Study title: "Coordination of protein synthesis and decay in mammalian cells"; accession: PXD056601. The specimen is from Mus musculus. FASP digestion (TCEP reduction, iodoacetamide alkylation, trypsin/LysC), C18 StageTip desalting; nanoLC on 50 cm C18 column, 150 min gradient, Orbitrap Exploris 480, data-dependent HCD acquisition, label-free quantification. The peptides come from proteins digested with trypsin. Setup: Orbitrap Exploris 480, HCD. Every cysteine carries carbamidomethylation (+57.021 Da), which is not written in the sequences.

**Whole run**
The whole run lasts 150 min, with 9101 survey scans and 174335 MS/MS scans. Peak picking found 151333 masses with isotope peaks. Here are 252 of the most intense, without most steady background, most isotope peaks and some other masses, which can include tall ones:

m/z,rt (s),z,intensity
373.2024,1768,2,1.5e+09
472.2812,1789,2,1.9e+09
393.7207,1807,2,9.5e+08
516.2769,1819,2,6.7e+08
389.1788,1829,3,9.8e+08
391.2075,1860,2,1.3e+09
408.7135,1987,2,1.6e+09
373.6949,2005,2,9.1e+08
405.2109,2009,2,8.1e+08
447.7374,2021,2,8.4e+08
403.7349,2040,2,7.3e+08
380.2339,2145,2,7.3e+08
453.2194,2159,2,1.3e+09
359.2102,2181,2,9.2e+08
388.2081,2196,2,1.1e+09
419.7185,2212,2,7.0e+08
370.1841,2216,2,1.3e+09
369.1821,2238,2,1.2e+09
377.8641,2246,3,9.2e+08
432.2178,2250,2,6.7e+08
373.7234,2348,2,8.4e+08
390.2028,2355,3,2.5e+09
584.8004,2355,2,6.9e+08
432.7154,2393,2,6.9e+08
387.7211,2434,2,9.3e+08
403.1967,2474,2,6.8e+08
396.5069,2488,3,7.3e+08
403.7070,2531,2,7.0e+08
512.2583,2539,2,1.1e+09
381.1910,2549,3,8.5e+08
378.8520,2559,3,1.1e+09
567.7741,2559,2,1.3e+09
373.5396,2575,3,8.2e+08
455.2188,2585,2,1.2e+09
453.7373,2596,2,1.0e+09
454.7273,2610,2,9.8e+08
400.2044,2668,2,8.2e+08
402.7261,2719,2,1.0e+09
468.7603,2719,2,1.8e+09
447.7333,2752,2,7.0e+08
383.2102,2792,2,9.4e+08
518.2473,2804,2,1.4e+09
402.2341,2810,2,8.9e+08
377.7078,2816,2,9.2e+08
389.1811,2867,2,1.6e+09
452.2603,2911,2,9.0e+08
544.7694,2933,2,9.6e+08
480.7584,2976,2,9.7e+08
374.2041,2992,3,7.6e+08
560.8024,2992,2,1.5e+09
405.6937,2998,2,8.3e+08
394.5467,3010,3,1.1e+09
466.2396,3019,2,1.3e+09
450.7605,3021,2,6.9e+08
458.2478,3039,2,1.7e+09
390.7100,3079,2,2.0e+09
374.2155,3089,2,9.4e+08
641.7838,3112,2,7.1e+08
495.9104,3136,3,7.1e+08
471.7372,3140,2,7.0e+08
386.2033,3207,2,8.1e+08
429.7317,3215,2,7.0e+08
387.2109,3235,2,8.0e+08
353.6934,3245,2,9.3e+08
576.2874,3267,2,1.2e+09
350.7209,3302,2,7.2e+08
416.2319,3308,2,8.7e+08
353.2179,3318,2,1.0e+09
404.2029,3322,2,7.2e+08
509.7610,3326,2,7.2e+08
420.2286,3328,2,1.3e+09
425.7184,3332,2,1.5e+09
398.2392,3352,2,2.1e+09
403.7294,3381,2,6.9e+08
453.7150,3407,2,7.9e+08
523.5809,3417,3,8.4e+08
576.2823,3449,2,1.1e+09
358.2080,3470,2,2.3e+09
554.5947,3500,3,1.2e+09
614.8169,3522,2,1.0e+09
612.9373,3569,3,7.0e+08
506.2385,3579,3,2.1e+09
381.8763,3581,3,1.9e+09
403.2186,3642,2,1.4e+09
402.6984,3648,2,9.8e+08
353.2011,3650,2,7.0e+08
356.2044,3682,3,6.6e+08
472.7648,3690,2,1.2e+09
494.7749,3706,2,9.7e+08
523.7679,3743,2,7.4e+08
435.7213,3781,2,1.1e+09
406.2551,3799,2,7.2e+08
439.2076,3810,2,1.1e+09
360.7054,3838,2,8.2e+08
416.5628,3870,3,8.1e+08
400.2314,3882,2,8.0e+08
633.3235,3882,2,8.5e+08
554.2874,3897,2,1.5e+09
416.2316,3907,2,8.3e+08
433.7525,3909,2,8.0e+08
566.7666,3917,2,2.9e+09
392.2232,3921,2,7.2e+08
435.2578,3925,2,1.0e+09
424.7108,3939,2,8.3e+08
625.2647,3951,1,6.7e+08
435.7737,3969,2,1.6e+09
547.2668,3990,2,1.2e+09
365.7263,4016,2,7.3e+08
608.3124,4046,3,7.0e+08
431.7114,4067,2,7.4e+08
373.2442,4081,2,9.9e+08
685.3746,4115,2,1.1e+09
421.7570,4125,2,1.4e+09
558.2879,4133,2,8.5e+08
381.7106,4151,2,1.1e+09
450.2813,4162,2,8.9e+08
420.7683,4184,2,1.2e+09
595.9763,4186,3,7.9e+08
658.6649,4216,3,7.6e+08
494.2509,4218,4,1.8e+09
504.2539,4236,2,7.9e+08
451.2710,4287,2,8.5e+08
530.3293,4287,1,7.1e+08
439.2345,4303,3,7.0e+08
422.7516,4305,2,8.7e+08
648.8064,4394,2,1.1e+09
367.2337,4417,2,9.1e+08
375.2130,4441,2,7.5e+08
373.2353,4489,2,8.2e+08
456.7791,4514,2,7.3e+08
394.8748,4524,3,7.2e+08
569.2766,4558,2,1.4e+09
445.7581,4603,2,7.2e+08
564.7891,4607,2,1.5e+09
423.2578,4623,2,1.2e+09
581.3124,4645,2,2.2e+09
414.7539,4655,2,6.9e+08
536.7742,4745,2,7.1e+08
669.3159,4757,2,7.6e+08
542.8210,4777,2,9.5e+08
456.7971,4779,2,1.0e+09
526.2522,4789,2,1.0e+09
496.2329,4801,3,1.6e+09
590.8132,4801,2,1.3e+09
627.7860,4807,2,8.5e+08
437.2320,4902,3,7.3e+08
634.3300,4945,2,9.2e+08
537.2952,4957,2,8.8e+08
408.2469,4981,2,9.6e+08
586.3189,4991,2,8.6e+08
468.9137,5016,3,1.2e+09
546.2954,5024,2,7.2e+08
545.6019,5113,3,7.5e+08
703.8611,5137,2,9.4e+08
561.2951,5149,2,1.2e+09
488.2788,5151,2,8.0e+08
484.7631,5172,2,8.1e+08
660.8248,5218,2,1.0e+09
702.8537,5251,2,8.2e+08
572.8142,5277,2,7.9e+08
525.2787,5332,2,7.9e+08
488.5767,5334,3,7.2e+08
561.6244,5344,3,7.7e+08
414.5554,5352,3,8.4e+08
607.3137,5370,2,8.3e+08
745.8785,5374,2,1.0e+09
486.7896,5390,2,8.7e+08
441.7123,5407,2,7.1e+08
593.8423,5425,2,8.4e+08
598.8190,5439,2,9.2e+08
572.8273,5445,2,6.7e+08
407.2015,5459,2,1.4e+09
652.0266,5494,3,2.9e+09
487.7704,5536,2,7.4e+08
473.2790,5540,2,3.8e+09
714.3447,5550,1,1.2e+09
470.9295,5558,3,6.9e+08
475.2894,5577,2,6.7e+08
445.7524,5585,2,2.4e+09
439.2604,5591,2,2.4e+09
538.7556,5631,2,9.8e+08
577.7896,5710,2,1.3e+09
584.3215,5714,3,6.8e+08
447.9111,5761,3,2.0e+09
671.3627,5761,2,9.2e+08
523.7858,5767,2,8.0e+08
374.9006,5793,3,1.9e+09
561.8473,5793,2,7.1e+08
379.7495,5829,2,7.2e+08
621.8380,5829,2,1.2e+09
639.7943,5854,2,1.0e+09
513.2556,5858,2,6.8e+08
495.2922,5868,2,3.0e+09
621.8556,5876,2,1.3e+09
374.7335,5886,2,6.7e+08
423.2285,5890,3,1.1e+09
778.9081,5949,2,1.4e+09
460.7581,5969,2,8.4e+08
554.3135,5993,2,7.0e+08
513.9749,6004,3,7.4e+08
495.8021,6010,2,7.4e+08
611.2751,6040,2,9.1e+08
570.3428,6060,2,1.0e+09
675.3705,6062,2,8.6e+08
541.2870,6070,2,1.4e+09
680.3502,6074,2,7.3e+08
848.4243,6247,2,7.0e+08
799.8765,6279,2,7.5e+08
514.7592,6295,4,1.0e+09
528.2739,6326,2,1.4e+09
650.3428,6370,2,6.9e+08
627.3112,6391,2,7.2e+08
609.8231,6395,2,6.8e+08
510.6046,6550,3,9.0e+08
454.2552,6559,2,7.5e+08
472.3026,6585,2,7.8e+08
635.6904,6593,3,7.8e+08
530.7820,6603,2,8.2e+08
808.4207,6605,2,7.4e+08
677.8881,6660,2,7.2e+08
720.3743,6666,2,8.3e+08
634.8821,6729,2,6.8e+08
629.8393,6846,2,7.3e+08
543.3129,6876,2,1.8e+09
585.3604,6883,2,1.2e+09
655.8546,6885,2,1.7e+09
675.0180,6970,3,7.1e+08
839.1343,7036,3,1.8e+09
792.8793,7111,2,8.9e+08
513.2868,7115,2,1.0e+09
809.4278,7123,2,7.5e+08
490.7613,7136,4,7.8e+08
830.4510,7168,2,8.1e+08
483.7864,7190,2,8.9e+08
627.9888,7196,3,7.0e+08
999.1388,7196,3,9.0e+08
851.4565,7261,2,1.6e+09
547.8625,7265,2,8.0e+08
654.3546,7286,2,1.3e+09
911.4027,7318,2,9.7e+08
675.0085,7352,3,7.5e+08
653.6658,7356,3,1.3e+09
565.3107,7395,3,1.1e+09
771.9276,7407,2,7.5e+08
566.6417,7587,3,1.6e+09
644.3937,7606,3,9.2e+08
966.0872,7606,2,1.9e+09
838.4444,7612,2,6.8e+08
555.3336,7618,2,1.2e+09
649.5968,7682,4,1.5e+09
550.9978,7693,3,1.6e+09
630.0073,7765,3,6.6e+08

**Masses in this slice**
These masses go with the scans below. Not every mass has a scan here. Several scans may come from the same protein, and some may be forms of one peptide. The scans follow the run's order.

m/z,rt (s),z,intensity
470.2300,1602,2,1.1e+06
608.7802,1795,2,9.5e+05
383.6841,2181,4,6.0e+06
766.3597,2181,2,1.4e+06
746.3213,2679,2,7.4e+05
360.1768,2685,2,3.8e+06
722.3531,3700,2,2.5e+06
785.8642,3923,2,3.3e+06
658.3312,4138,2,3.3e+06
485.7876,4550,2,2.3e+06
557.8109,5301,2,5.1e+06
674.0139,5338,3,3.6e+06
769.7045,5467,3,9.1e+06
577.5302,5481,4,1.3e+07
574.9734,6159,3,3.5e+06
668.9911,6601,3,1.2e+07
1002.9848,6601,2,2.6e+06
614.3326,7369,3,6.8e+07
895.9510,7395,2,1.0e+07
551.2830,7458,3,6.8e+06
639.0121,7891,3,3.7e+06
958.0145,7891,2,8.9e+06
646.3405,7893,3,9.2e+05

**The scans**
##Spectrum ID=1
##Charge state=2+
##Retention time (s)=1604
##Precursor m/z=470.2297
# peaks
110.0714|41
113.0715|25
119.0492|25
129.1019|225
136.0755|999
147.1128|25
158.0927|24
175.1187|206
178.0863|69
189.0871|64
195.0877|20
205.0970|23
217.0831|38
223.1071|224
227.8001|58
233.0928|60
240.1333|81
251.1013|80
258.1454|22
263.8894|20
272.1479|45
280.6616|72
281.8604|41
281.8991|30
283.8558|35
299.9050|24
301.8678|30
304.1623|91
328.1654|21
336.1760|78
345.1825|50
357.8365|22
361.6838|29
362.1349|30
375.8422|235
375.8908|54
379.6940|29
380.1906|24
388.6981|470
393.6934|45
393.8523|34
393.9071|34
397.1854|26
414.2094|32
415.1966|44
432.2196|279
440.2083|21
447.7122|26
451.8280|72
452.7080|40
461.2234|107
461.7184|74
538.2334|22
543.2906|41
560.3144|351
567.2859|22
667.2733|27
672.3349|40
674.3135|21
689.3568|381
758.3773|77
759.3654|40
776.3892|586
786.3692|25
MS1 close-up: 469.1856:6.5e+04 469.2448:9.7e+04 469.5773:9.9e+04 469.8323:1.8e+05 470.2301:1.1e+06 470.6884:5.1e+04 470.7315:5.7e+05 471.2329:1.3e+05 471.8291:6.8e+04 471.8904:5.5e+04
Sequence: YSEKQER
Confidence in the match: 0.99
Protein: Calponin-2 (Cnn2, Q08093)
Annotated peaks: 136.0755 -> imm Y; 158.0927 -> y1-NH3; 175.1187 -> y1; 189.0871 -> SE-CO internal; 217.0831 -> SE internal; 223.1071 -> a2; 233.0928 -> b2-H2O; 240.1333 -> EK-H2O internal; 251.1013 -> b2; 258.1454 -> EK internal; 272.1479 -> y4-NH3++; 280.6616 -> y4++; 304.1623 -> y2; 336.1760 -> y5-H2O++; 345.1825 -> y5++; 362.1349 -> b3-H2O; 379.6940 -> y6-H2O++; 388.6981 -> y6++; 414.2094 -> y3-H2O; 415.1966 -> y3-NH3; 432.2196 -> y3; 461.2234 -> prec-H2O++; 461.7184 -> prec-NH3++; 543.2906 -> y4-NH3; 560.3144 -> y4; 672.3349 -> y5-NH3; 689.3568 -> y5; 758.3773 -> y6-H2O; 759.3654 -> y6-NH3; 776.3892 -> y6

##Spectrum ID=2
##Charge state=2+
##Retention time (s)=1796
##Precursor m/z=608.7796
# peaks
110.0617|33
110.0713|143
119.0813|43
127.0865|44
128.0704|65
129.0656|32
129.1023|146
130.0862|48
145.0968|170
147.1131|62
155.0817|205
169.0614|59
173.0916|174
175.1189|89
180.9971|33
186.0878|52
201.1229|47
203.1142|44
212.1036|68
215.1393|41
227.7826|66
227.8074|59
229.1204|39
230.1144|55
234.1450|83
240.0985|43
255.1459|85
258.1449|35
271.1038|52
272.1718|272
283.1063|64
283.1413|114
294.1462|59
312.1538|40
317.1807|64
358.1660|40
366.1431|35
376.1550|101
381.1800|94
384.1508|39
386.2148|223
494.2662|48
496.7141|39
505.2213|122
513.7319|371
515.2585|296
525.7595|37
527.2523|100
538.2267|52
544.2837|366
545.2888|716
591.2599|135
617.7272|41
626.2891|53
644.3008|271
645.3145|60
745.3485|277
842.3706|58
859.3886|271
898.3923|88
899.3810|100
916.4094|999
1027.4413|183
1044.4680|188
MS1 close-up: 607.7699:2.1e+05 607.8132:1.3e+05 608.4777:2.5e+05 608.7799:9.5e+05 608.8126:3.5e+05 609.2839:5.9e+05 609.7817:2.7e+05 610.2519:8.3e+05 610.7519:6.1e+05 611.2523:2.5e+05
Sequence: ATQGNTEENPR
Confidence in the match: 0.99
Protein: Death-inducer obliterator 1 (Dido1, Q8C9B9)
Annotated peaks: 145.0968 -> a2; 155.0817 -> b2-H2O; 173.0916 -> b2; 175.1189 -> y1; 186.0878 -> QG internal; 212.1036 -> NP internal; 230.1144 -> TQ internal; 255.1459 -> y2-NH3; 272.1718 -> y2; 283.1413 -> b3-H2O; 386.2148 -> y3; 513.7319 -> y9-H2O++; 515.2585 -> y4; 626.2891 -> y5-H2O; 644.3008 -> y5; 745.3485 -> y6; 842.3706 -> y7-NH3; 859.3886 -> y7; 898.3923 -> y8-H2O; 899.3810 -> y8-NH3; 916.4094 -> y8; 1027.4413 -> y9-NH3; 1044.4680 -> y9

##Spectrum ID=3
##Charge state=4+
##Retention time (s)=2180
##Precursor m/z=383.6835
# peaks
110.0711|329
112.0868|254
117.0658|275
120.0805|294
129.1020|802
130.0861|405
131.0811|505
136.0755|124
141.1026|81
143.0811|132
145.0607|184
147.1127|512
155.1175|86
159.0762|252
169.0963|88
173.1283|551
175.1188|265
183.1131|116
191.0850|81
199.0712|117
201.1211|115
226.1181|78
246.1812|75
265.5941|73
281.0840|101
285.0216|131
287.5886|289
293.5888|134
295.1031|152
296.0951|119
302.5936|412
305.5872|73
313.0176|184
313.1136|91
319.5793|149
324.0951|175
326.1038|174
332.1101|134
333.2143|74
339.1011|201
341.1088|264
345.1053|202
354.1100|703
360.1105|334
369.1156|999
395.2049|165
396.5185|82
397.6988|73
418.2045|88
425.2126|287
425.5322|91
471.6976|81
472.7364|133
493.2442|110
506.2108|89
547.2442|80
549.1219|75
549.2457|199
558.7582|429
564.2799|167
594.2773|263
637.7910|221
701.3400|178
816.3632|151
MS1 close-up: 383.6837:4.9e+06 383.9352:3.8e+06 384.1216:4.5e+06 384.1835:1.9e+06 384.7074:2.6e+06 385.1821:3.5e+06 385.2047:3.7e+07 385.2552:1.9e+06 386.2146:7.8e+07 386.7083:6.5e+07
Sequence: GSLSAGDKDHACSVK
Confidence in the match: 0.99
Protein: Prostacyclin synthase (Ptgis, O35074)
Annotated peaks: 110.0711 -> imm H; 117.0658 -> a2; 129.1020 -> y1-H2O; 130.0861 -> y1-NH3; 145.0607 -> b2; 147.1127 -> y1; 246.1812 -> y2; 333.2143 -> y3; 396.5185 -> y11+++; 425.5322 -> y12+++; 472.7364 -> y8++; 493.2442 -> y4; 558.7582 -> y10++; 564.2799 -> y5; 594.2773 -> y11++; 637.7910 -> y12++; 701.3400 -> y6; 816.3632 -> y7

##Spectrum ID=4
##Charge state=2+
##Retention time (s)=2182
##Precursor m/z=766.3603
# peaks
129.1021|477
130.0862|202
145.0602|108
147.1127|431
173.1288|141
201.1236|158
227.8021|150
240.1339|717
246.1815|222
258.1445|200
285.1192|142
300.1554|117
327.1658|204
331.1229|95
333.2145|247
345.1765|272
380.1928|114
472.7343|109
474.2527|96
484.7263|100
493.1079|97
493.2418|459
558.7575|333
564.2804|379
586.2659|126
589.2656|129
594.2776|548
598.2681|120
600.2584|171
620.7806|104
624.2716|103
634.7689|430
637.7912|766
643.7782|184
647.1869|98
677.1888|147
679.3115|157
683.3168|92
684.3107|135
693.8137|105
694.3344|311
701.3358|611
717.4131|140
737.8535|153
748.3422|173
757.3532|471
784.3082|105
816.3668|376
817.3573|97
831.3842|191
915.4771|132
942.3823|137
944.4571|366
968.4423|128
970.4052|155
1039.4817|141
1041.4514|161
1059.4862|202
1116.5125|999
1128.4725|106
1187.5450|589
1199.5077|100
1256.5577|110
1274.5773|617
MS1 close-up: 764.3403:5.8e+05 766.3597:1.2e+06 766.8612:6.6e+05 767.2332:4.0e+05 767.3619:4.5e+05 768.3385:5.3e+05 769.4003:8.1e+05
Same neutral mass as scan 3, at another charge and at about the same time. The peaks in common include that scan's y4, y5, y6, y7, y8++, y10++, y11++ and y12++.
Sequence: GSLSAGDKDHACSVK
Confidence in the match: 0.99
Protein: Prostacyclin synthase (Ptgis, O35074)
Annotated peaks: 129.1021 -> y1-H2O; 130.0862 -> y1-NH3; 145.0602 -> b2; 147.1127 -> y1; 173.1288 -> SL-CO internal; 201.1236 -> SL internal; 240.1339 -> b3-H2O; 246.1815 -> y2; 258.1445 -> b3; 327.1658 -> b4-H2O; 331.1229 -> SAGD internal; 333.2145 -> y3; 345.1765 -> b4; 472.7343 -> y8++; 484.7263 -> b10++; 493.2418 -> y4; 558.7575 -> y10++; 564.2804 -> y5; 594.2776 -> y11++; 600.2584 -> b12++; 634.7689 -> b13-H2O++; 637.7912 -> y12++; 643.7782 -> b13++; 684.3107 -> y6-NH3; 694.3344 -> y13++; 701.3358 -> y6; 737.8535 -> y14++; 757.3532 -> prec-H2O++; 816.3668 -> y7; 831.3842 -> b9; 944.4571 -> y8; 968.4423 -> b10; 1039.4817 -> b11; 1059.4862 -> y9; 1116.5125 -> y10; 1187.5450 -> y11; 1199.5077 -> b12; 1256.5577 -> y12-H2O; 1274.5773 -> y12

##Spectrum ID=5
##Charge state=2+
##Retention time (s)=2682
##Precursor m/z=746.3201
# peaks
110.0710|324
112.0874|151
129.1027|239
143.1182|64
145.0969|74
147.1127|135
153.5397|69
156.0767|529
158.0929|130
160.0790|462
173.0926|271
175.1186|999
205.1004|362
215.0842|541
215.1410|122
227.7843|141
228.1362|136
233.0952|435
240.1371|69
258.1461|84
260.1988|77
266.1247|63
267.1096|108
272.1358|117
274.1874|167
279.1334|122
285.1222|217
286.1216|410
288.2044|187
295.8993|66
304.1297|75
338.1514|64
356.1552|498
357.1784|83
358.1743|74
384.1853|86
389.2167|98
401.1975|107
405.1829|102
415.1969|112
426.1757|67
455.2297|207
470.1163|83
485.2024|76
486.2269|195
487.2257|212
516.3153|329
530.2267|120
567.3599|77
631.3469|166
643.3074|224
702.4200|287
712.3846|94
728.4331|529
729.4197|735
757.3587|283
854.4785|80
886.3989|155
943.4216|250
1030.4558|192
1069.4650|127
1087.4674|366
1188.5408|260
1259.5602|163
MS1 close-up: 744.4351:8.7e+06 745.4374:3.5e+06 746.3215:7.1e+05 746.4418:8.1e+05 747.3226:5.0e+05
Sequence: MTATGSGENSTVAEH
Confidence in the match: 0.99
Protein: COP9 signalosome complex subunit 6 (Cops6, O88545)
Annotated peaks: 110.0710 -> imm H; 145.0969 -> TA-CO internal; 156.0767 -> y1; 173.0926 -> TA internal; 205.1004 -> a2; 215.0842 -> b2-H2O; 233.0952 -> b2; 267.1096 -> y2-H2O; 285.1222 -> y2; 286.1216 -> b3-H2O; 304.1297 -> b3; 338.1514 -> y3-H2O; 356.1552 -> y3; 405.1829 -> b4; 455.2297 -> y4; 643.3074 -> y6; 757.3587 -> y7; 886.3989 -> y8; 943.4216 -> y9; 1030.4558 -> y10; 1069.4650 -> y11-H2O; 1087.4674 -> y11; 1188.5408 -> y12; 1259.5602 -> y13

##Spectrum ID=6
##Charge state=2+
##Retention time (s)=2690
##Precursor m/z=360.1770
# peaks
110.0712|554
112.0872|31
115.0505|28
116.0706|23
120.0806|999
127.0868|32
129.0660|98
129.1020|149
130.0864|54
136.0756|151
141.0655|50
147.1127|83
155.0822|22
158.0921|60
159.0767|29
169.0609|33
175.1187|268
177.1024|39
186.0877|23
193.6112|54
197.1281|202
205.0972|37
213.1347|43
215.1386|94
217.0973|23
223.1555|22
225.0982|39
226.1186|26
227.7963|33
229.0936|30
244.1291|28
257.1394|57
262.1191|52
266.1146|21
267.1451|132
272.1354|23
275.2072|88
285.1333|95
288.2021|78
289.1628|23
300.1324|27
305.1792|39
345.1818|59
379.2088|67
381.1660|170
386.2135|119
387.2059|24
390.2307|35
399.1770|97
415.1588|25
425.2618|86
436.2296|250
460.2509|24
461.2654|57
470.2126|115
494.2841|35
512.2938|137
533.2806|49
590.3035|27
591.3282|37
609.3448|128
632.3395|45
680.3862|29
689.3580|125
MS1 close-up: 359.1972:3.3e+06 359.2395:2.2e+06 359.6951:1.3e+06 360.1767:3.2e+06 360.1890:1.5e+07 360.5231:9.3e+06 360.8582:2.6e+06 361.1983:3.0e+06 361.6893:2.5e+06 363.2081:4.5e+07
Sequence: EGPGGFR
Confidence in the match: 0.99
Protein: Translin-associated protein X (Tsnax, Q9QZE7) (or a close relative)
Annotated peaks: 112.0872 -> imm R-NH3; 120.0806 -> imm F; 158.0921 -> y1-NH3; 159.0767 -> a2; 169.0609 -> b2-H2O; 175.1187 -> y1; 262.1191 -> GGF internal; 266.1146 -> b3-H2O; 267.1451 -> y5++; 379.2088 -> y3; 436.2296 -> y4; 533.2806 -> y5; 590.3035 -> y6
Another precursor seems to contribute: HFNAPSHIR/3 at m/z 360.19, with 285.1333 -> b2; 288.2021 -> y2; 399.1770 -> b3; 425.2618 -> y3; 470.2126 -> b4; 512.2938 -> y4; 609.3448 -> y5; 680.3862 -> y6

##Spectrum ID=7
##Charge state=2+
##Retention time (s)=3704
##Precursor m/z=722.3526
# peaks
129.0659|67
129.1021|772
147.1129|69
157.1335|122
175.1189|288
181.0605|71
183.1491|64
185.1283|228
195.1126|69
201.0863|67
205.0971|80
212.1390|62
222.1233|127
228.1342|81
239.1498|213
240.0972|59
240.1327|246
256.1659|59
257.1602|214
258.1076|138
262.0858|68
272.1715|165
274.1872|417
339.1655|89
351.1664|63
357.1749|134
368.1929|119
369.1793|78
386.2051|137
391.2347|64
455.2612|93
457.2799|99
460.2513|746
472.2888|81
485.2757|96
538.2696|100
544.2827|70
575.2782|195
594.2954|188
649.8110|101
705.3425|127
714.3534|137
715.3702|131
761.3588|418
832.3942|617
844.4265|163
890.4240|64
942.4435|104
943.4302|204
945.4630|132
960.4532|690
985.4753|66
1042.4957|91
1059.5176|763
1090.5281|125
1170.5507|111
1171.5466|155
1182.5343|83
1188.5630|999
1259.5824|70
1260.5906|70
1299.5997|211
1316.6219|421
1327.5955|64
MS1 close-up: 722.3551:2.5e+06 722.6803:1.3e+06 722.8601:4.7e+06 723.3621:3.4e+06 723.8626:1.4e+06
Sequence: LAAENTENESLPR
Confidence in the match: 0.90
Protein: Death-inducer obliterator 1 (Dido1, Q8C9B9)
Annotated peaks: 157.1335 -> a2; 175.1189 -> y1; 185.1283 -> b2; 256.1659 -> b3; 272.1715 -> y2; 455.2612 -> y4-NH3; 472.2888 -> y4; 715.3702 -> y6; 844.4265 -> y7; 945.4630 -> y8; 1042.4957 -> y9-NH3; 1059.5176 -> y9; 1170.5507 -> y10-H2O; 1171.5466 -> y10-H2O M+1; 1188.5630 -> y10; 1259.5824 -> y11; 1260.5906 -> y11 M+1

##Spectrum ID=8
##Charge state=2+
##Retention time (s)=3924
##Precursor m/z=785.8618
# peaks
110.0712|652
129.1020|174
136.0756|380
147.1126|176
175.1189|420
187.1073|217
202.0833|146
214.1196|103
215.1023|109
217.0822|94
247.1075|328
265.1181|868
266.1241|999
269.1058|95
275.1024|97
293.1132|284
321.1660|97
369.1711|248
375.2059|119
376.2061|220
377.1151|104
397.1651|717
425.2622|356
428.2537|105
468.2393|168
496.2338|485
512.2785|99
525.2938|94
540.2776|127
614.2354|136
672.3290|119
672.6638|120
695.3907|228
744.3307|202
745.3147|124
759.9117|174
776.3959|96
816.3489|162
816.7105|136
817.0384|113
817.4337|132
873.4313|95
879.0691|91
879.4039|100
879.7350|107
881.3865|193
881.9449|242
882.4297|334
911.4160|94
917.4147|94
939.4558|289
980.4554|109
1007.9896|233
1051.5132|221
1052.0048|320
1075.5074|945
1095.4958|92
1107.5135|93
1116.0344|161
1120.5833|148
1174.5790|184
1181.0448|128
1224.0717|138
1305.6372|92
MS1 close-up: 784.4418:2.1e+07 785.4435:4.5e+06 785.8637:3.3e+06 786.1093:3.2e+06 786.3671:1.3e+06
Sequence: AGHMVPSDQGEMALK
Confidence in the match: 0.60
Other contenders: anything else 0.40
Protein: Retinoid-inducible serine carboxypeptidase (Scpep1, Q920A5), if the peptide is right
Annotated peaks: 110.0712 -> imm H; 129.1020 -> y1-H2O; 147.1126 -> y1; 266.1241 -> b3; 369.1711 -> a4; 397.1651 -> b4; 468.2393 -> a5; 496.2338 -> b5; 776.3959 -> y7; 1075.5074 -> y10; 1174.5790 -> y11

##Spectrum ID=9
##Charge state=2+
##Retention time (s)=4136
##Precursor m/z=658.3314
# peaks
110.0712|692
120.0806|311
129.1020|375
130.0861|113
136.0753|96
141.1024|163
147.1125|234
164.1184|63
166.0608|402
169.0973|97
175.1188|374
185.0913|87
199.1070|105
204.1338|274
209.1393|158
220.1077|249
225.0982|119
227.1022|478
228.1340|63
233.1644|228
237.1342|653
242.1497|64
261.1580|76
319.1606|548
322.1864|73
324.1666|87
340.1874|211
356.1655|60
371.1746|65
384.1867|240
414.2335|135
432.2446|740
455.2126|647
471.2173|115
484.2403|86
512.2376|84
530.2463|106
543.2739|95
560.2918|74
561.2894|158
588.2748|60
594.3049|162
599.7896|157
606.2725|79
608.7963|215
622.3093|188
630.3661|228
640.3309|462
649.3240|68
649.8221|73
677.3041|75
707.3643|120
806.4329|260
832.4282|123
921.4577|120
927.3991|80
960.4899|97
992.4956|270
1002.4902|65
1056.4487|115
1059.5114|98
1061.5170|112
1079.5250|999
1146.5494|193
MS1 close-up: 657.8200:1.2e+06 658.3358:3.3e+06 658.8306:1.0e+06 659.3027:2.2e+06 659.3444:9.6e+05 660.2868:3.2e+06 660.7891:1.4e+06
Sequence: VHSADVFHTFR
Confidence in the match: 0.99
Protein: Prostacyclin synthase (Ptgis, O35074)
Annotated peaks: 110.0712 -> imm H; 120.0806 -> imm F; 175.1188 -> y1; 209.1393 -> a2; 237.1342 -> b2; 322.1864 -> y2; 324.1666 -> b3; 560.2918 -> y4; 599.7896 -> y10-H2O++; 608.7963 -> y10++; 649.3240 -> prec-H2O++; 649.8221 -> prec-NH3++; 707.3643 -> y5; 806.4329 -> y6; 921.4577 -> y7; 992.4956 -> y8; 1061.5170 -> y9-H2O; 1079.5250 -> y9

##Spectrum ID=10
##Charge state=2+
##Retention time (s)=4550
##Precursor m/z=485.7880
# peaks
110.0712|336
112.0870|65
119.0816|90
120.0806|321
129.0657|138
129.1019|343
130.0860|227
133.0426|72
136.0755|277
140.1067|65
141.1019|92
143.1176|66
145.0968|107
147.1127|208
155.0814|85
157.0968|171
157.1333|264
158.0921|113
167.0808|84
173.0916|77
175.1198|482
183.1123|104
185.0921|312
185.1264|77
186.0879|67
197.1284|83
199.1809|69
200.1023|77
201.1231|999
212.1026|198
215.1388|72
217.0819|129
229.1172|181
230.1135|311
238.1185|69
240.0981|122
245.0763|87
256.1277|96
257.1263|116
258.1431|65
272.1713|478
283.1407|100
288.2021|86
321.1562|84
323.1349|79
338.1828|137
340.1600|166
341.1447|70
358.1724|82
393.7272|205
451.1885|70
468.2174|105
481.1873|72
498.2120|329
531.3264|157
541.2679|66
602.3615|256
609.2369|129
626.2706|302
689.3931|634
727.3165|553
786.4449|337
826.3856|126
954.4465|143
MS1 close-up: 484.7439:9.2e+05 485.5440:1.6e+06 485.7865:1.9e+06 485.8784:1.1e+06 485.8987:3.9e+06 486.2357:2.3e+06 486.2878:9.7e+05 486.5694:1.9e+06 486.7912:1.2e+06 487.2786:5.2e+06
Sequence: ALPSASLVGR
Confidence in the match: 0.99
Protein: Death-inducer obliterator 1 (Dido1, Q8C9B9)
Annotated peaks: 112.0870 -> imm R-NH3; 157.1333 -> a2; 158.0921 -> y1-NH3; 175.1198 -> y1; 185.1264 -> b2; 238.1185 -> PSA-H2O internal; 256.1277 -> PSA internal; 393.7272 -> y8++; 531.3264 -> y5; 602.3615 -> y6; 689.3931 -> y7; 786.4449 -> y8

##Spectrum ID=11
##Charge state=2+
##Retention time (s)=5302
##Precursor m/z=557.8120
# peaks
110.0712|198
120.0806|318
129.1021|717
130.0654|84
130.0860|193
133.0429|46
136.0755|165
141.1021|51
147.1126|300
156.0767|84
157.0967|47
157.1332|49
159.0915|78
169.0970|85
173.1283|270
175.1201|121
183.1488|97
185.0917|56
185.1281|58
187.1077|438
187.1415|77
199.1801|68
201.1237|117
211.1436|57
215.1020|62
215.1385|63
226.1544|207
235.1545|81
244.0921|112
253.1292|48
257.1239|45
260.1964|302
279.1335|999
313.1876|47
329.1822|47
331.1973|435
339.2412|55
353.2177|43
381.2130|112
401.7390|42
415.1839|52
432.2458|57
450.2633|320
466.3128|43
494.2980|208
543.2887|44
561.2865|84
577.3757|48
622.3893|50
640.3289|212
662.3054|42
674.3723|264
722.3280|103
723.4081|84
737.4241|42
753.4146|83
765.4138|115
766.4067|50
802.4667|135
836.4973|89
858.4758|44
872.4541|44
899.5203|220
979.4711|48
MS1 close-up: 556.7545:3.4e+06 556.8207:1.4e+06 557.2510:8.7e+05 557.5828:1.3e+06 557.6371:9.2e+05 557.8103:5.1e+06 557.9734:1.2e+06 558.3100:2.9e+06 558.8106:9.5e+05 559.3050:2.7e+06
Sequence: not identified

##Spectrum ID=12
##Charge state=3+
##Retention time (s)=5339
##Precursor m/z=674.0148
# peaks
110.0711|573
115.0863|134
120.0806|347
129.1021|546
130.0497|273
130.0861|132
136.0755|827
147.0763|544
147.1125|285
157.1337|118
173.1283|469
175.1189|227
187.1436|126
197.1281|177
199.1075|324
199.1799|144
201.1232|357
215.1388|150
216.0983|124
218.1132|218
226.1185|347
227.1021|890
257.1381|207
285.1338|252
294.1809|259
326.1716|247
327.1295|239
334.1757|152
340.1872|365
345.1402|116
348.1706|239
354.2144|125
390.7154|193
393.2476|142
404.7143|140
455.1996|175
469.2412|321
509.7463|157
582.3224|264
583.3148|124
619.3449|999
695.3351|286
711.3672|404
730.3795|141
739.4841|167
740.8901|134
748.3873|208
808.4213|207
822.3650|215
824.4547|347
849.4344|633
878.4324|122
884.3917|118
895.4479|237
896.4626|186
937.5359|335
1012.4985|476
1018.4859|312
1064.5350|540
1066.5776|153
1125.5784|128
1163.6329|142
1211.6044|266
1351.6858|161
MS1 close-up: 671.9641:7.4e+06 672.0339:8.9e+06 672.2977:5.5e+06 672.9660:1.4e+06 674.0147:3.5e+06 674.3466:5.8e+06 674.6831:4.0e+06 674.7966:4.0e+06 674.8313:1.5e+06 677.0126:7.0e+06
Sequence: LSPQKDPEIYTEPEVFK
Confidence in the match: 0.99
Protein: Prostacyclin synthase (Ptgis, O35074)
Annotated peaks: 120.0806 -> imm F; 129.1021 -> y1-H2O; 130.0861 -> y1-NH3; 136.0755 -> imm Y; 147.1125 -> y1; 173.1283 -> a2; 197.1281 -> y3++; 201.1232 -> b2; 294.1809 -> y2; 326.1716 -> PEV internal; 340.1872 -> PEI internal; 354.2144 -> PQK internal; 393.2476 -> y3; 469.2412 -> PQKD internal; 619.3449 -> y5; 695.3351 -> PQKDPE internal; 730.3795 -> y6-H2O; 748.3873 -> y6; 849.4344 -> y7; 878.4324 -> b8-NH3; 895.4479 -> b8; 1012.4985 -> y8; 1125.5784 -> y9; 1351.6858 -> y11

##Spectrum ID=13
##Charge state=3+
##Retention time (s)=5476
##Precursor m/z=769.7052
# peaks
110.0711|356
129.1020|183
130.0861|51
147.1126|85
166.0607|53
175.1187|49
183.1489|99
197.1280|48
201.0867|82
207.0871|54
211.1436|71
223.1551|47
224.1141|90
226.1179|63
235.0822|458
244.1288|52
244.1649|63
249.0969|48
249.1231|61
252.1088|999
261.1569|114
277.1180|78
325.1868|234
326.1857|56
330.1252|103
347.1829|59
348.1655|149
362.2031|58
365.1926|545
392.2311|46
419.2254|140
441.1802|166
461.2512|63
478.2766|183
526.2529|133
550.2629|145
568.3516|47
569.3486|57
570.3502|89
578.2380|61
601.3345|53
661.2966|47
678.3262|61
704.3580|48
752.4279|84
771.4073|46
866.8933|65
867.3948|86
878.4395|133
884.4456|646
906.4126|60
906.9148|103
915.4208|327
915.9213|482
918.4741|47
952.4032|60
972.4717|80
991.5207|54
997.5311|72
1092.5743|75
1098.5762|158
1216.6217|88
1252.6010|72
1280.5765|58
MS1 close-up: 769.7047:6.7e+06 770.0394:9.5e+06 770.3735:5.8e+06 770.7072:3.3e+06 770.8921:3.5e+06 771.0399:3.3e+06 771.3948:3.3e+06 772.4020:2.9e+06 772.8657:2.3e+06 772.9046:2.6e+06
Sequence: NHILPPMDHCTISLQMGTNK
Confidence in the match: 0.99
Protein: Calponin-2 (Cnn2, Q08093)
Annotated peaks: 110.0711 -> imm H; 129.1020 -> y1-H2O; 130.0861 -> y1-NH3; 147.1126 -> y1; 183.1489 -> LP-CO internal; 211.1436 -> LP internal; 224.1141 -> a2; 235.0822 -> b2-NH3; 244.1288 -> y2-NH3; 252.1088 -> b2; 261.1569 -> y2; 347.1829 -> b3-H2O; 348.1655 -> b3-NH3; 362.2031 -> y3; 365.1926 -> b3; 419.2254 -> y4; 441.1802 -> PPMD internal; 461.2512 -> b4-NH3; 478.2766 -> b4; 550.2629 -> y5; 578.2380 -> PPMDH internal; 661.2966 -> y6-NH3; 678.3262 -> y6; 866.8933 -> y15++; 867.3948 -> y15++ M+1; 878.4395 -> y8; 906.4126 -> y16-H2O++; 906.9148 -> y16-NH3++; 915.4208 -> y16++; 915.9213 -> y16++ M+1; 991.5207 -> y9; 1092.5743 -> y10; 1252.6010 -> y11

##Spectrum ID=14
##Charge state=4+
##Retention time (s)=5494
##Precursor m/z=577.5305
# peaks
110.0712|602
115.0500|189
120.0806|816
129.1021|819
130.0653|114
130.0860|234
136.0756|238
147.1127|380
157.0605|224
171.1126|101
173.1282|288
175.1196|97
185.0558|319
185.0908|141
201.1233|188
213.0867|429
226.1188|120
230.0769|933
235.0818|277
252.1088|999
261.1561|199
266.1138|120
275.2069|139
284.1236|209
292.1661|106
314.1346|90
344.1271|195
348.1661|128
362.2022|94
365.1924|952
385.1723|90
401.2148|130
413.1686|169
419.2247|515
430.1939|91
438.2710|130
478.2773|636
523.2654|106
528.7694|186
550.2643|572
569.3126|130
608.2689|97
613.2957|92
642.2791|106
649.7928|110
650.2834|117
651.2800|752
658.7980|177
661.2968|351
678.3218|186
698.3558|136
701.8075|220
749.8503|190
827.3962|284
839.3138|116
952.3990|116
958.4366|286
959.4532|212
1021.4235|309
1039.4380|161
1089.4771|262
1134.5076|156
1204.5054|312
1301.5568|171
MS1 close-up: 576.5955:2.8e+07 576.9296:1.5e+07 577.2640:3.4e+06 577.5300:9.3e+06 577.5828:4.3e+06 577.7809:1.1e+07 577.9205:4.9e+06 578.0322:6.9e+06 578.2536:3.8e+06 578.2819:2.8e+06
The same neutral mass as scan 13, at another charge and at about the same time. Shared peaks include that scan's b3, b4, y1, y2, y3, y4, y5 and y6.
Sequence: NHILPPMDHCTISLQMGTNK
Confidence in the match: 0.99
Protein: Calponin-2 (Cnn2, Q08093)
Annotated peaks: 110.0712 -> imm H; 129.1021 -> y1-H2O; 130.0860 -> y1-NH3; 147.1127 -> y1; 235.0818 -> b2-NH3; 252.1088 -> b2; 261.1561 -> y2; 344.1271 -> PMD internal; 348.1661 -> b3-NH3; 362.2022 -> y3; 365.1924 -> b3; 401.2148 -> y4-H2O; 419.2247 -> y4; 478.2773 -> b4; 550.2643 -> y5; 608.2689 -> b10++; 649.7928 -> b11-H2O++; 650.2834 -> b11-NH3++; 658.7980 -> b11++; 661.2968 -> y6-NH3; 678.3218 -> y6; 749.8503 -> b13-H2O++

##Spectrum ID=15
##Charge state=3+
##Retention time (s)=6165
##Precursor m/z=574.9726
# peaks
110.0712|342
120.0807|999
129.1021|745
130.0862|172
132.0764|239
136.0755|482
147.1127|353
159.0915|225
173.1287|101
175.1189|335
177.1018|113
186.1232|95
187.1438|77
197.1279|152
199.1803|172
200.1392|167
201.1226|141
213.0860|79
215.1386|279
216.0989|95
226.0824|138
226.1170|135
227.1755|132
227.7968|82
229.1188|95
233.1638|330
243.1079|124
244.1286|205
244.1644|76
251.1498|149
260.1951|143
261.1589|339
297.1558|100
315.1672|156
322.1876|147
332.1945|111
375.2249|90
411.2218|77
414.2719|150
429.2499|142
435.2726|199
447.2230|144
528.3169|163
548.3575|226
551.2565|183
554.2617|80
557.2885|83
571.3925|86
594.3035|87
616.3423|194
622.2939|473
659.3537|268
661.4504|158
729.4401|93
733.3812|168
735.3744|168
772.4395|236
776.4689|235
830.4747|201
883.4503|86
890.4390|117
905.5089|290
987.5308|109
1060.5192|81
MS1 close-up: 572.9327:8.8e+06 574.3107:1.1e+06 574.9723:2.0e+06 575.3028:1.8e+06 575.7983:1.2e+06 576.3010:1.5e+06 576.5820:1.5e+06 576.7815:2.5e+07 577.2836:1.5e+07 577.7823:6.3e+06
Sequence: HLQGDALSQLMNGPIK as its M+1 isotope
Confidence in the match: 0.99
Protein: Retinoid-inducible serine carboxypeptidase (Scpep1, Q920A5)
Annotated peaks: 110.0712 -> imm H; 129.1021 -> y1-H2O; 130.0862 -> y1-NH3; 147.1127 -> y1; 251.1498 -> b2; 260.1951 -> y2; 414.2719 -> y4; 528.3169 -> y5; 551.2565 -> b5; 594.3035 -> a6; 622.2939 -> b6; 659.3537 -> y6; 735.3744 -> b7; 772.4395 -> y7; 987.5308 -> y9

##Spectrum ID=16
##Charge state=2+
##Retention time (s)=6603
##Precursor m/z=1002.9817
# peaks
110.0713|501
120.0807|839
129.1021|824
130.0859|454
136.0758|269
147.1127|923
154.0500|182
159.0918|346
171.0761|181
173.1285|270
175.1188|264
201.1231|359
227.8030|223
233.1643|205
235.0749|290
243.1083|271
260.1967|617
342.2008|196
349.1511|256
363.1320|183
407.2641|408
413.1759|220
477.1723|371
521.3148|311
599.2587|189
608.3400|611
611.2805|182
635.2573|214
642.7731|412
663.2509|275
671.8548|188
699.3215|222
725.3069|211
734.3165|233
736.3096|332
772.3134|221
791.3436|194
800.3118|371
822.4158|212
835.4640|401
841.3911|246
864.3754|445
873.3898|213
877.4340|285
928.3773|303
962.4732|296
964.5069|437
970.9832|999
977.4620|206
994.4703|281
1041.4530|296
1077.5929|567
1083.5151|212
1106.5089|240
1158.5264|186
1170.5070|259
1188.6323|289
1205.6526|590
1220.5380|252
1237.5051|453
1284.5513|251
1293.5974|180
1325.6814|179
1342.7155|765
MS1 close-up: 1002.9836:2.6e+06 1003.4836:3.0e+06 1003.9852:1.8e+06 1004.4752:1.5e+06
Sequence: SM(ox)QNWHQLENLSNFIK
Confidence in the match: 0.99
Protein: Calponin-2 (Cnn2, Q08093)
Annotated peaks: 110.0713 -> imm H; 120.0807 -> imm F; 129.1021 -> y1-H2O; 130.0859 -> y1-NH3; 147.1127 -> y1; 159.0918 -> imm W; 171.0761 -> b2-CH4SO; 173.1285 -> LS-CO internal; 201.1231 -> LS internal; 235.0749 -> b2; 243.1083 -> QN internal; 260.1967 -> y2; 349.1511 -> SNF internal; 363.1320 -> b3; 407.2641 -> y3; 413.1759 -> b4-CH4SO; 477.1723 -> b4; 521.3148 -> y4; 599.2587 -> b5-CH4SO; 608.3400 -> y5; 635.2573 -> a5; 642.7731 -> b10++; 663.2509 -> b5; 671.8548 -> y11++; 699.3215 -> b11++; 734.3165 -> b12-NH3++; 772.3134 -> a6; 791.3436 -> b13-NH3++; 800.3118 -> b6; 835.4640 -> y7; 864.3754 -> b14-H2O++; 873.3898 -> b14++; 877.4340 -> y14-NH3++; 928.3773 -> b7; 964.5069 -> y8; 970.9832 -> prec-CH4SO++; 977.4620 -> b8-CH4SO; 994.4703 -> prec-NH3++; 1041.4530 -> b8; 1077.5929 -> y9; 1170.5070 -> b9; 1188.6323 -> y10-NH3; 1205.6526 -> y10; 1220.5380 -> b10-CH4SO; 1284.5513 -> b10; 1325.6814 -> y11-NH3; 1342.7155 -> y11

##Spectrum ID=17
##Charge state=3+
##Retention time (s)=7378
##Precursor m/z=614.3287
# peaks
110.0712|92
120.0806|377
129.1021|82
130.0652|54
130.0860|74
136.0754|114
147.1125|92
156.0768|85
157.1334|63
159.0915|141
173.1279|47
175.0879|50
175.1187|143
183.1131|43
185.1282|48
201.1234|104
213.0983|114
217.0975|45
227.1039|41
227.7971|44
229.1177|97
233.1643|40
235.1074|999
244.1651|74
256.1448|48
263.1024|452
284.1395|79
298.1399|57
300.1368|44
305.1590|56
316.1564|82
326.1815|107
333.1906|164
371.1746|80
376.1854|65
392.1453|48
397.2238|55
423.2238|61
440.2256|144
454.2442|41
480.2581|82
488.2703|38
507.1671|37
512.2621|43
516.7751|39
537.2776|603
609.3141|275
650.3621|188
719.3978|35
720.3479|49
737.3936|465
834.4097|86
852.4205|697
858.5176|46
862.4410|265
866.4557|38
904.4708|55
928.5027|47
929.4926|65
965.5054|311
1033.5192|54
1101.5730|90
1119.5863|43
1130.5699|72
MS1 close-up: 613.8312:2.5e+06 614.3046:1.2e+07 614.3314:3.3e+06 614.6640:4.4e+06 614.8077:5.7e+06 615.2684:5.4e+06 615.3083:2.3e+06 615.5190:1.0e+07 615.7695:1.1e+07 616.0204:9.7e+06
Sequence: RPGEPPLDLGSIPWLGH
Confidence in the match: 0.98
Protein: Prostacyclin synthase (Ptgis, O35074)
Annotated peaks: 110.0712 -> imm H; 156.0768 -> y1; 159.0915 -> imm W; 213.0983 -> y2; 305.1590 -> y5++; 326.1815 -> y3; 397.2238 -> IPW internal; 423.2238 -> PPLD internal; 440.2256 -> b4; 454.2442 -> PWLG internal; 488.2703 -> b9++; 512.2621 -> y4; 516.7751 -> b10++; 537.2776 -> b5; 609.3141 -> y5; 862.4410 -> b8; 866.4557 -> y8; 1101.5730 -> b11-H2O; 1119.5863 -> b11

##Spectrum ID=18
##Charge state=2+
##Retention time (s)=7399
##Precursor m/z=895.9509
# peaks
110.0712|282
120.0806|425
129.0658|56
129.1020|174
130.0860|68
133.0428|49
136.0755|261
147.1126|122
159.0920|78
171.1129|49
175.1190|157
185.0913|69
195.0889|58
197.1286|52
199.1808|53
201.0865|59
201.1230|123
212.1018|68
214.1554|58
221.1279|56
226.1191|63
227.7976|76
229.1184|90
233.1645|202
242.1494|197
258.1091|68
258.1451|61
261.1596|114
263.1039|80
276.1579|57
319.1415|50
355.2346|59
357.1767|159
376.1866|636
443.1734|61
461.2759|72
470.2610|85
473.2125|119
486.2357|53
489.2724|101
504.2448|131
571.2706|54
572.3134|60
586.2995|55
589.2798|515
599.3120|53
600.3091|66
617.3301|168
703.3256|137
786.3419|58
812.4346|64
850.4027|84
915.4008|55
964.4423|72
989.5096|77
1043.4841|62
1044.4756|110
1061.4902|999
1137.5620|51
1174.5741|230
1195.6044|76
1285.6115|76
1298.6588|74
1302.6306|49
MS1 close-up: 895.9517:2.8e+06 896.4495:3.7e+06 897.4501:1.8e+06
Sequence: IFDLQLPNFNPSEEK
Confidence in the match: 0.99
Protein: Prostacyclin synthase (Ptgis, O35074)
Annotated peaks: 120.0806 -> imm F; 129.1020 -> y1-H2O; 130.0860 -> y1-NH3; 147.1126 -> y1; 185.0913 -> PS internal; 201.1230 -> DL-CO internal; 212.1018 -> PN internal; 214.1554 -> LQ-CO internal; 229.1184 -> DL internal; 233.1645 -> a2; 242.1494 -> LQ internal; 258.1451 -> y2-H2O; 261.1596 -> b2; 263.1039 -> FD internal; 276.1579 -> y2; 355.2346 -> LQL internal; 357.1767 -> DLQ internal; 376.1866 -> b3; 461.2759 -> a4; 470.2610 -> DLQL internal; 473.2125 -> PNFN internal; 489.2724 -> b4; 504.2448 -> FDLQ internal; 571.2706 -> y5-H2O; 589.2798 -> y5; 600.3091 -> b5-NH3; 617.3301 -> b5; 703.3256 -> y6; 850.4027 -> y7; 964.4423 -> y8; 1043.4841 -> y9-H2O; 1061.4902 -> y9; 1174.5741 -> y10; 1285.6115 -> y11-NH3; 1302.6306 -> y11

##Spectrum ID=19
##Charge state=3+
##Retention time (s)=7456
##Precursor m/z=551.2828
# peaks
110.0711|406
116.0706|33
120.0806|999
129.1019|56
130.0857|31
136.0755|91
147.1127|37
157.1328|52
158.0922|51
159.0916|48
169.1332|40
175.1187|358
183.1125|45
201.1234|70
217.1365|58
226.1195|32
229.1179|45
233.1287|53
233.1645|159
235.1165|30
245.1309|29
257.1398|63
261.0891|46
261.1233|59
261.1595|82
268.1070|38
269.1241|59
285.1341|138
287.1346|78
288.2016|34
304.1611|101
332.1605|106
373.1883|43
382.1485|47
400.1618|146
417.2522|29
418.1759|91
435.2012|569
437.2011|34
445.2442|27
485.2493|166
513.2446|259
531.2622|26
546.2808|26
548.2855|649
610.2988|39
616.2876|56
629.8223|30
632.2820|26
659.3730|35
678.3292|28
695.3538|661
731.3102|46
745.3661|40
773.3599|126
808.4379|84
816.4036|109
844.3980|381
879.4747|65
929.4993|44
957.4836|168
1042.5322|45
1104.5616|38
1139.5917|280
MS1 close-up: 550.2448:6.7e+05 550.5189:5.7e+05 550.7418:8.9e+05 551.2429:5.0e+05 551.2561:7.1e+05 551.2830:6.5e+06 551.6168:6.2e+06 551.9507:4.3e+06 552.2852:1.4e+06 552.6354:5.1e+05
Sequence: LDFHPYAIFLMER
Confidence in the match: 0.99
Protein: Prostacyclin synthase (Ptgis, O35074)
Annotated peaks: 110.0711 -> imm H; 120.0806 -> imm F; 136.0755 -> imm Y; 158.0922 -> y1-NH3; 175.1187 -> y1; 201.1234 -> a2; 217.1365 -> LM-CO internal; 229.1179 -> b2; 233.1287 -> PY-CO internal; 233.1645 -> IF-CO internal; 235.1165 -> HP internal; 245.1309 -> LM internal; 257.1398 -> FH-CO internal; 261.0891 -> ME internal; 261.1233 -> PY internal; 261.1595 -> IF internal; 285.1341 -> FH internal; 287.1346 -> y2-NH3; 304.1611 -> y2; 332.1605 -> PYA internal; 400.1618 -> DFH internal; 418.1759 -> y3-NH3; 435.2012 -> y3; 445.2442 -> PYAI internal; 485.2493 -> a4; 513.2446 -> b4; 531.2622 -> y4-NH3; 548.2855 -> y4; 610.2988 -> b5; 629.8223 -> y10-H2O++; 678.3292 -> y5-NH3; 695.3538 -> y5; 745.3661 -> a6; 773.3599 -> b6; 808.4379 -> y6; 816.4036 -> a7; 844.3980 -> b7; 879.4747 -> y7; 957.4836 -> b8; 1042.5322 -> y8; 1139.5917 -> y9

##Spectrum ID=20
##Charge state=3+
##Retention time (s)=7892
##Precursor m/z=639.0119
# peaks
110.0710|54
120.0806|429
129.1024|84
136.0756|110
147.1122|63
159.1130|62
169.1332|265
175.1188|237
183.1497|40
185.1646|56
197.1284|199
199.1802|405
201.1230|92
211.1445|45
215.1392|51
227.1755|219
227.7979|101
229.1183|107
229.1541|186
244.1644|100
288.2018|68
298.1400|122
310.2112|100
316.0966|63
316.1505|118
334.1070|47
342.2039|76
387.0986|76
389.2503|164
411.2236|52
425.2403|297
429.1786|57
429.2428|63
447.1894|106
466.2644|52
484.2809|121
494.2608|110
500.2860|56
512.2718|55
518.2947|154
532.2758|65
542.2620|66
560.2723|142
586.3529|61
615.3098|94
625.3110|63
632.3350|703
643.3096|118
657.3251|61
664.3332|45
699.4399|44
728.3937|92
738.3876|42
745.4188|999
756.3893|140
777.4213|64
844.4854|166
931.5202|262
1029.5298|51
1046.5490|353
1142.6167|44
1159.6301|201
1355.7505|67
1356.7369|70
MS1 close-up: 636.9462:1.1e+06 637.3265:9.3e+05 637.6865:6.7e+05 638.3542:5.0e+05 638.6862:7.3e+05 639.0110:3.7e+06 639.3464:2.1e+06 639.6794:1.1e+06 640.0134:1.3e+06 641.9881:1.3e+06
Sequence: ILDSMPVLDSVLNETLR
Confidence in the match: 0.99
Protein: Prostacyclin synthase (Ptgis, O35074)
Annotated peaks: 169.1332 -> PV-CO internal; 175.1188 -> y1; 197.1284 -> PV internal; 199.1802 -> a2; 201.1230 -> LD-CO internal; 215.1392 -> TL internal; 227.1755 -> b2; 229.1183 -> LD internal; 288.2018 -> y2; 298.1400 -> LDS-H2O internal; 310.2112 -> PVL internal; 316.0966 -> DSM-H2O internal; 316.1505 -> LDS internal; 334.1070 -> DSM internal; 342.2039 -> b3; 389.2503 -> y3; 411.2236 -> b4-H2O; 425.2403 -> PVLD internal; 447.1894 -> LDSM internal; 466.2644 -> y8++; 500.2860 -> y4-H2O; 512.2718 -> PVLDS internal; 518.2947 -> y4; 532.2758 -> a5; 542.2620 -> b5-H2O; 560.2723 -> b5; 615.3098 -> y5-NH3; 632.3350 -> y5; 657.3251 -> b6; 728.3937 -> y6-NH3; 738.3876 -> b7-H2O; 745.4188 -> y6; 756.3893 -> b7; 844.4854 -> y7; 931.5202 -> y8; 1029.5298 -> y9-NH3; 1046.5490 -> y9; 1142.6167 -> y10-NH3; 1159.6301 -> y10; 1355.7505 -> y12

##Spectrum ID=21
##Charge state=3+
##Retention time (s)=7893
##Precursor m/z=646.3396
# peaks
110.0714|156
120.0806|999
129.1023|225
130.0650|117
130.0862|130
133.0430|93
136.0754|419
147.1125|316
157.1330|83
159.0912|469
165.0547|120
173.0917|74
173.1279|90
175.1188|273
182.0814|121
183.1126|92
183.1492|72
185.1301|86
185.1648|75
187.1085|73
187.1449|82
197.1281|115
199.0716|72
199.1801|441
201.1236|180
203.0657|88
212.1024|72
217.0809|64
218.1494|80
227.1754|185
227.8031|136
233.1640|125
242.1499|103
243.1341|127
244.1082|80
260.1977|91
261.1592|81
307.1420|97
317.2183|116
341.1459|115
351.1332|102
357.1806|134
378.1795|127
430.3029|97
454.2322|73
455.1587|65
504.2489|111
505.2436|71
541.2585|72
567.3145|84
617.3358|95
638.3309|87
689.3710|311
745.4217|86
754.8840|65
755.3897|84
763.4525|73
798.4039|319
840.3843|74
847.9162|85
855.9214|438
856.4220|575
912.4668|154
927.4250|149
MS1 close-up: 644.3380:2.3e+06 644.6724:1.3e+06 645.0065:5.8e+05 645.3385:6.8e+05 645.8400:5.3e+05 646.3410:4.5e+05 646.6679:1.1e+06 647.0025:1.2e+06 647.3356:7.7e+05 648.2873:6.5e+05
Sequence: ILDSMPVLDSVLNETLR + a sodium ion in place of a proton (+21.982 Da) (site open)
Confidence in the match: 0.40
Other contenders: ILGPAESDEFLARVYEK 0.15; anything else 0.45
Protein: Prostacyclin synthase (Ptgis, O35074), if the peptide is right
Annotated peaks (top candidate): 175.1188 -> y1; 199.1801 -> a2; 227.1754 -> b2; 689.3710 -> y12++; 745.4217 -> y6; 754.8840 -> y13++; 755.3897 -> y13++ M+1; 798.4039 -> y14++; 855.9214 -> y15++; 856.4220 -> y15++ M+1; 912.4668 -> y16++

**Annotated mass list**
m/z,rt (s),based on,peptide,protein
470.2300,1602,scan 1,YSEKQER,Cnn2
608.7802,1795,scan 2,ATQGNTEENPR,Dido1
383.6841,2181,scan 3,GSLSAGDKDHACSVK,Ptgis
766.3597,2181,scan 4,GSLSAGDKDHACSVK,Ptgis
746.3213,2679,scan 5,MTATGSGENSTVAEH,Cops6
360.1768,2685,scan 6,EGPGGFR,Tsnax (or a close relative)
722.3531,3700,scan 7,LAAENTENESLPR,Dido1
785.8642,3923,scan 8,AGHMVPSDQGEMALK (uncertain),"Scpep1, if the peptide is right"
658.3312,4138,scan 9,VHSADVFHTFR,Ptgis
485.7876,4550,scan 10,ALPSASLVGR,Dido1
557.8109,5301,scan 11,unknown,-
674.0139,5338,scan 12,LSPQKDPEIYTEPEVFK,Ptgis
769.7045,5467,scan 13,NHILPPMDHCTISLQMGTNK,Cnn2
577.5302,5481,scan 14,NHILPPMDHCTISLQMGTNK,Cnn2
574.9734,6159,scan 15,HLQGDALSQLMNGPIK as its M+1 isotope,Scpep1
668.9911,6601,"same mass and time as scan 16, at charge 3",SM(ox)QNWHQLENLSNFIK,Cnn2
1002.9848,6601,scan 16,SM(ox)QNWHQLENLSNFIK,Cnn2
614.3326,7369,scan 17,RPGEPPLDLGSIPWLGH,Ptgis
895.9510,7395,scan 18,IFDLQLPNFNPSEEK,Ptgis
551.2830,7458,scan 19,LDFHPYAIFLMER,Ptgis
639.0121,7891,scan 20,ILDSMPVLDSVLNETLR,Ptgis
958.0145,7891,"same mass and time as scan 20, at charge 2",ILDSMPVLDSVLNETLR,Ptgis
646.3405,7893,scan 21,"ILDSMPVLDSVLNETLR and a sodium ion in place of a proton (+21.982 Da), position not fixed by the fragments (only a guess)","Ptgis, if the peptide is right"

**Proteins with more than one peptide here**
- Scans 1, 13, 14 and 16: 3 peptides of Calponin-2 (Cnn2, Q08093). These scans cover residues 78-93, 146-152 and 195-214 of its 305 residues.
- Scans 2, 7 and 10: 3 peptides of Death-inducer obliterator 1 (Dido1, Q8C9B9). These scans cover residues 239-249, 550-559 and 1561-1573 of its 2256 residues.
- Scans 3, 4, 9, 12, 17, 18, 19 and 20: 7 peptides of Prostacyclin synthase (Ptgis, O35074). These scans cover residues 27-43, 95-122, 199-209, 221-235, 335-351 and 390-406 of its 501 residues. Scan 21 may belong here too.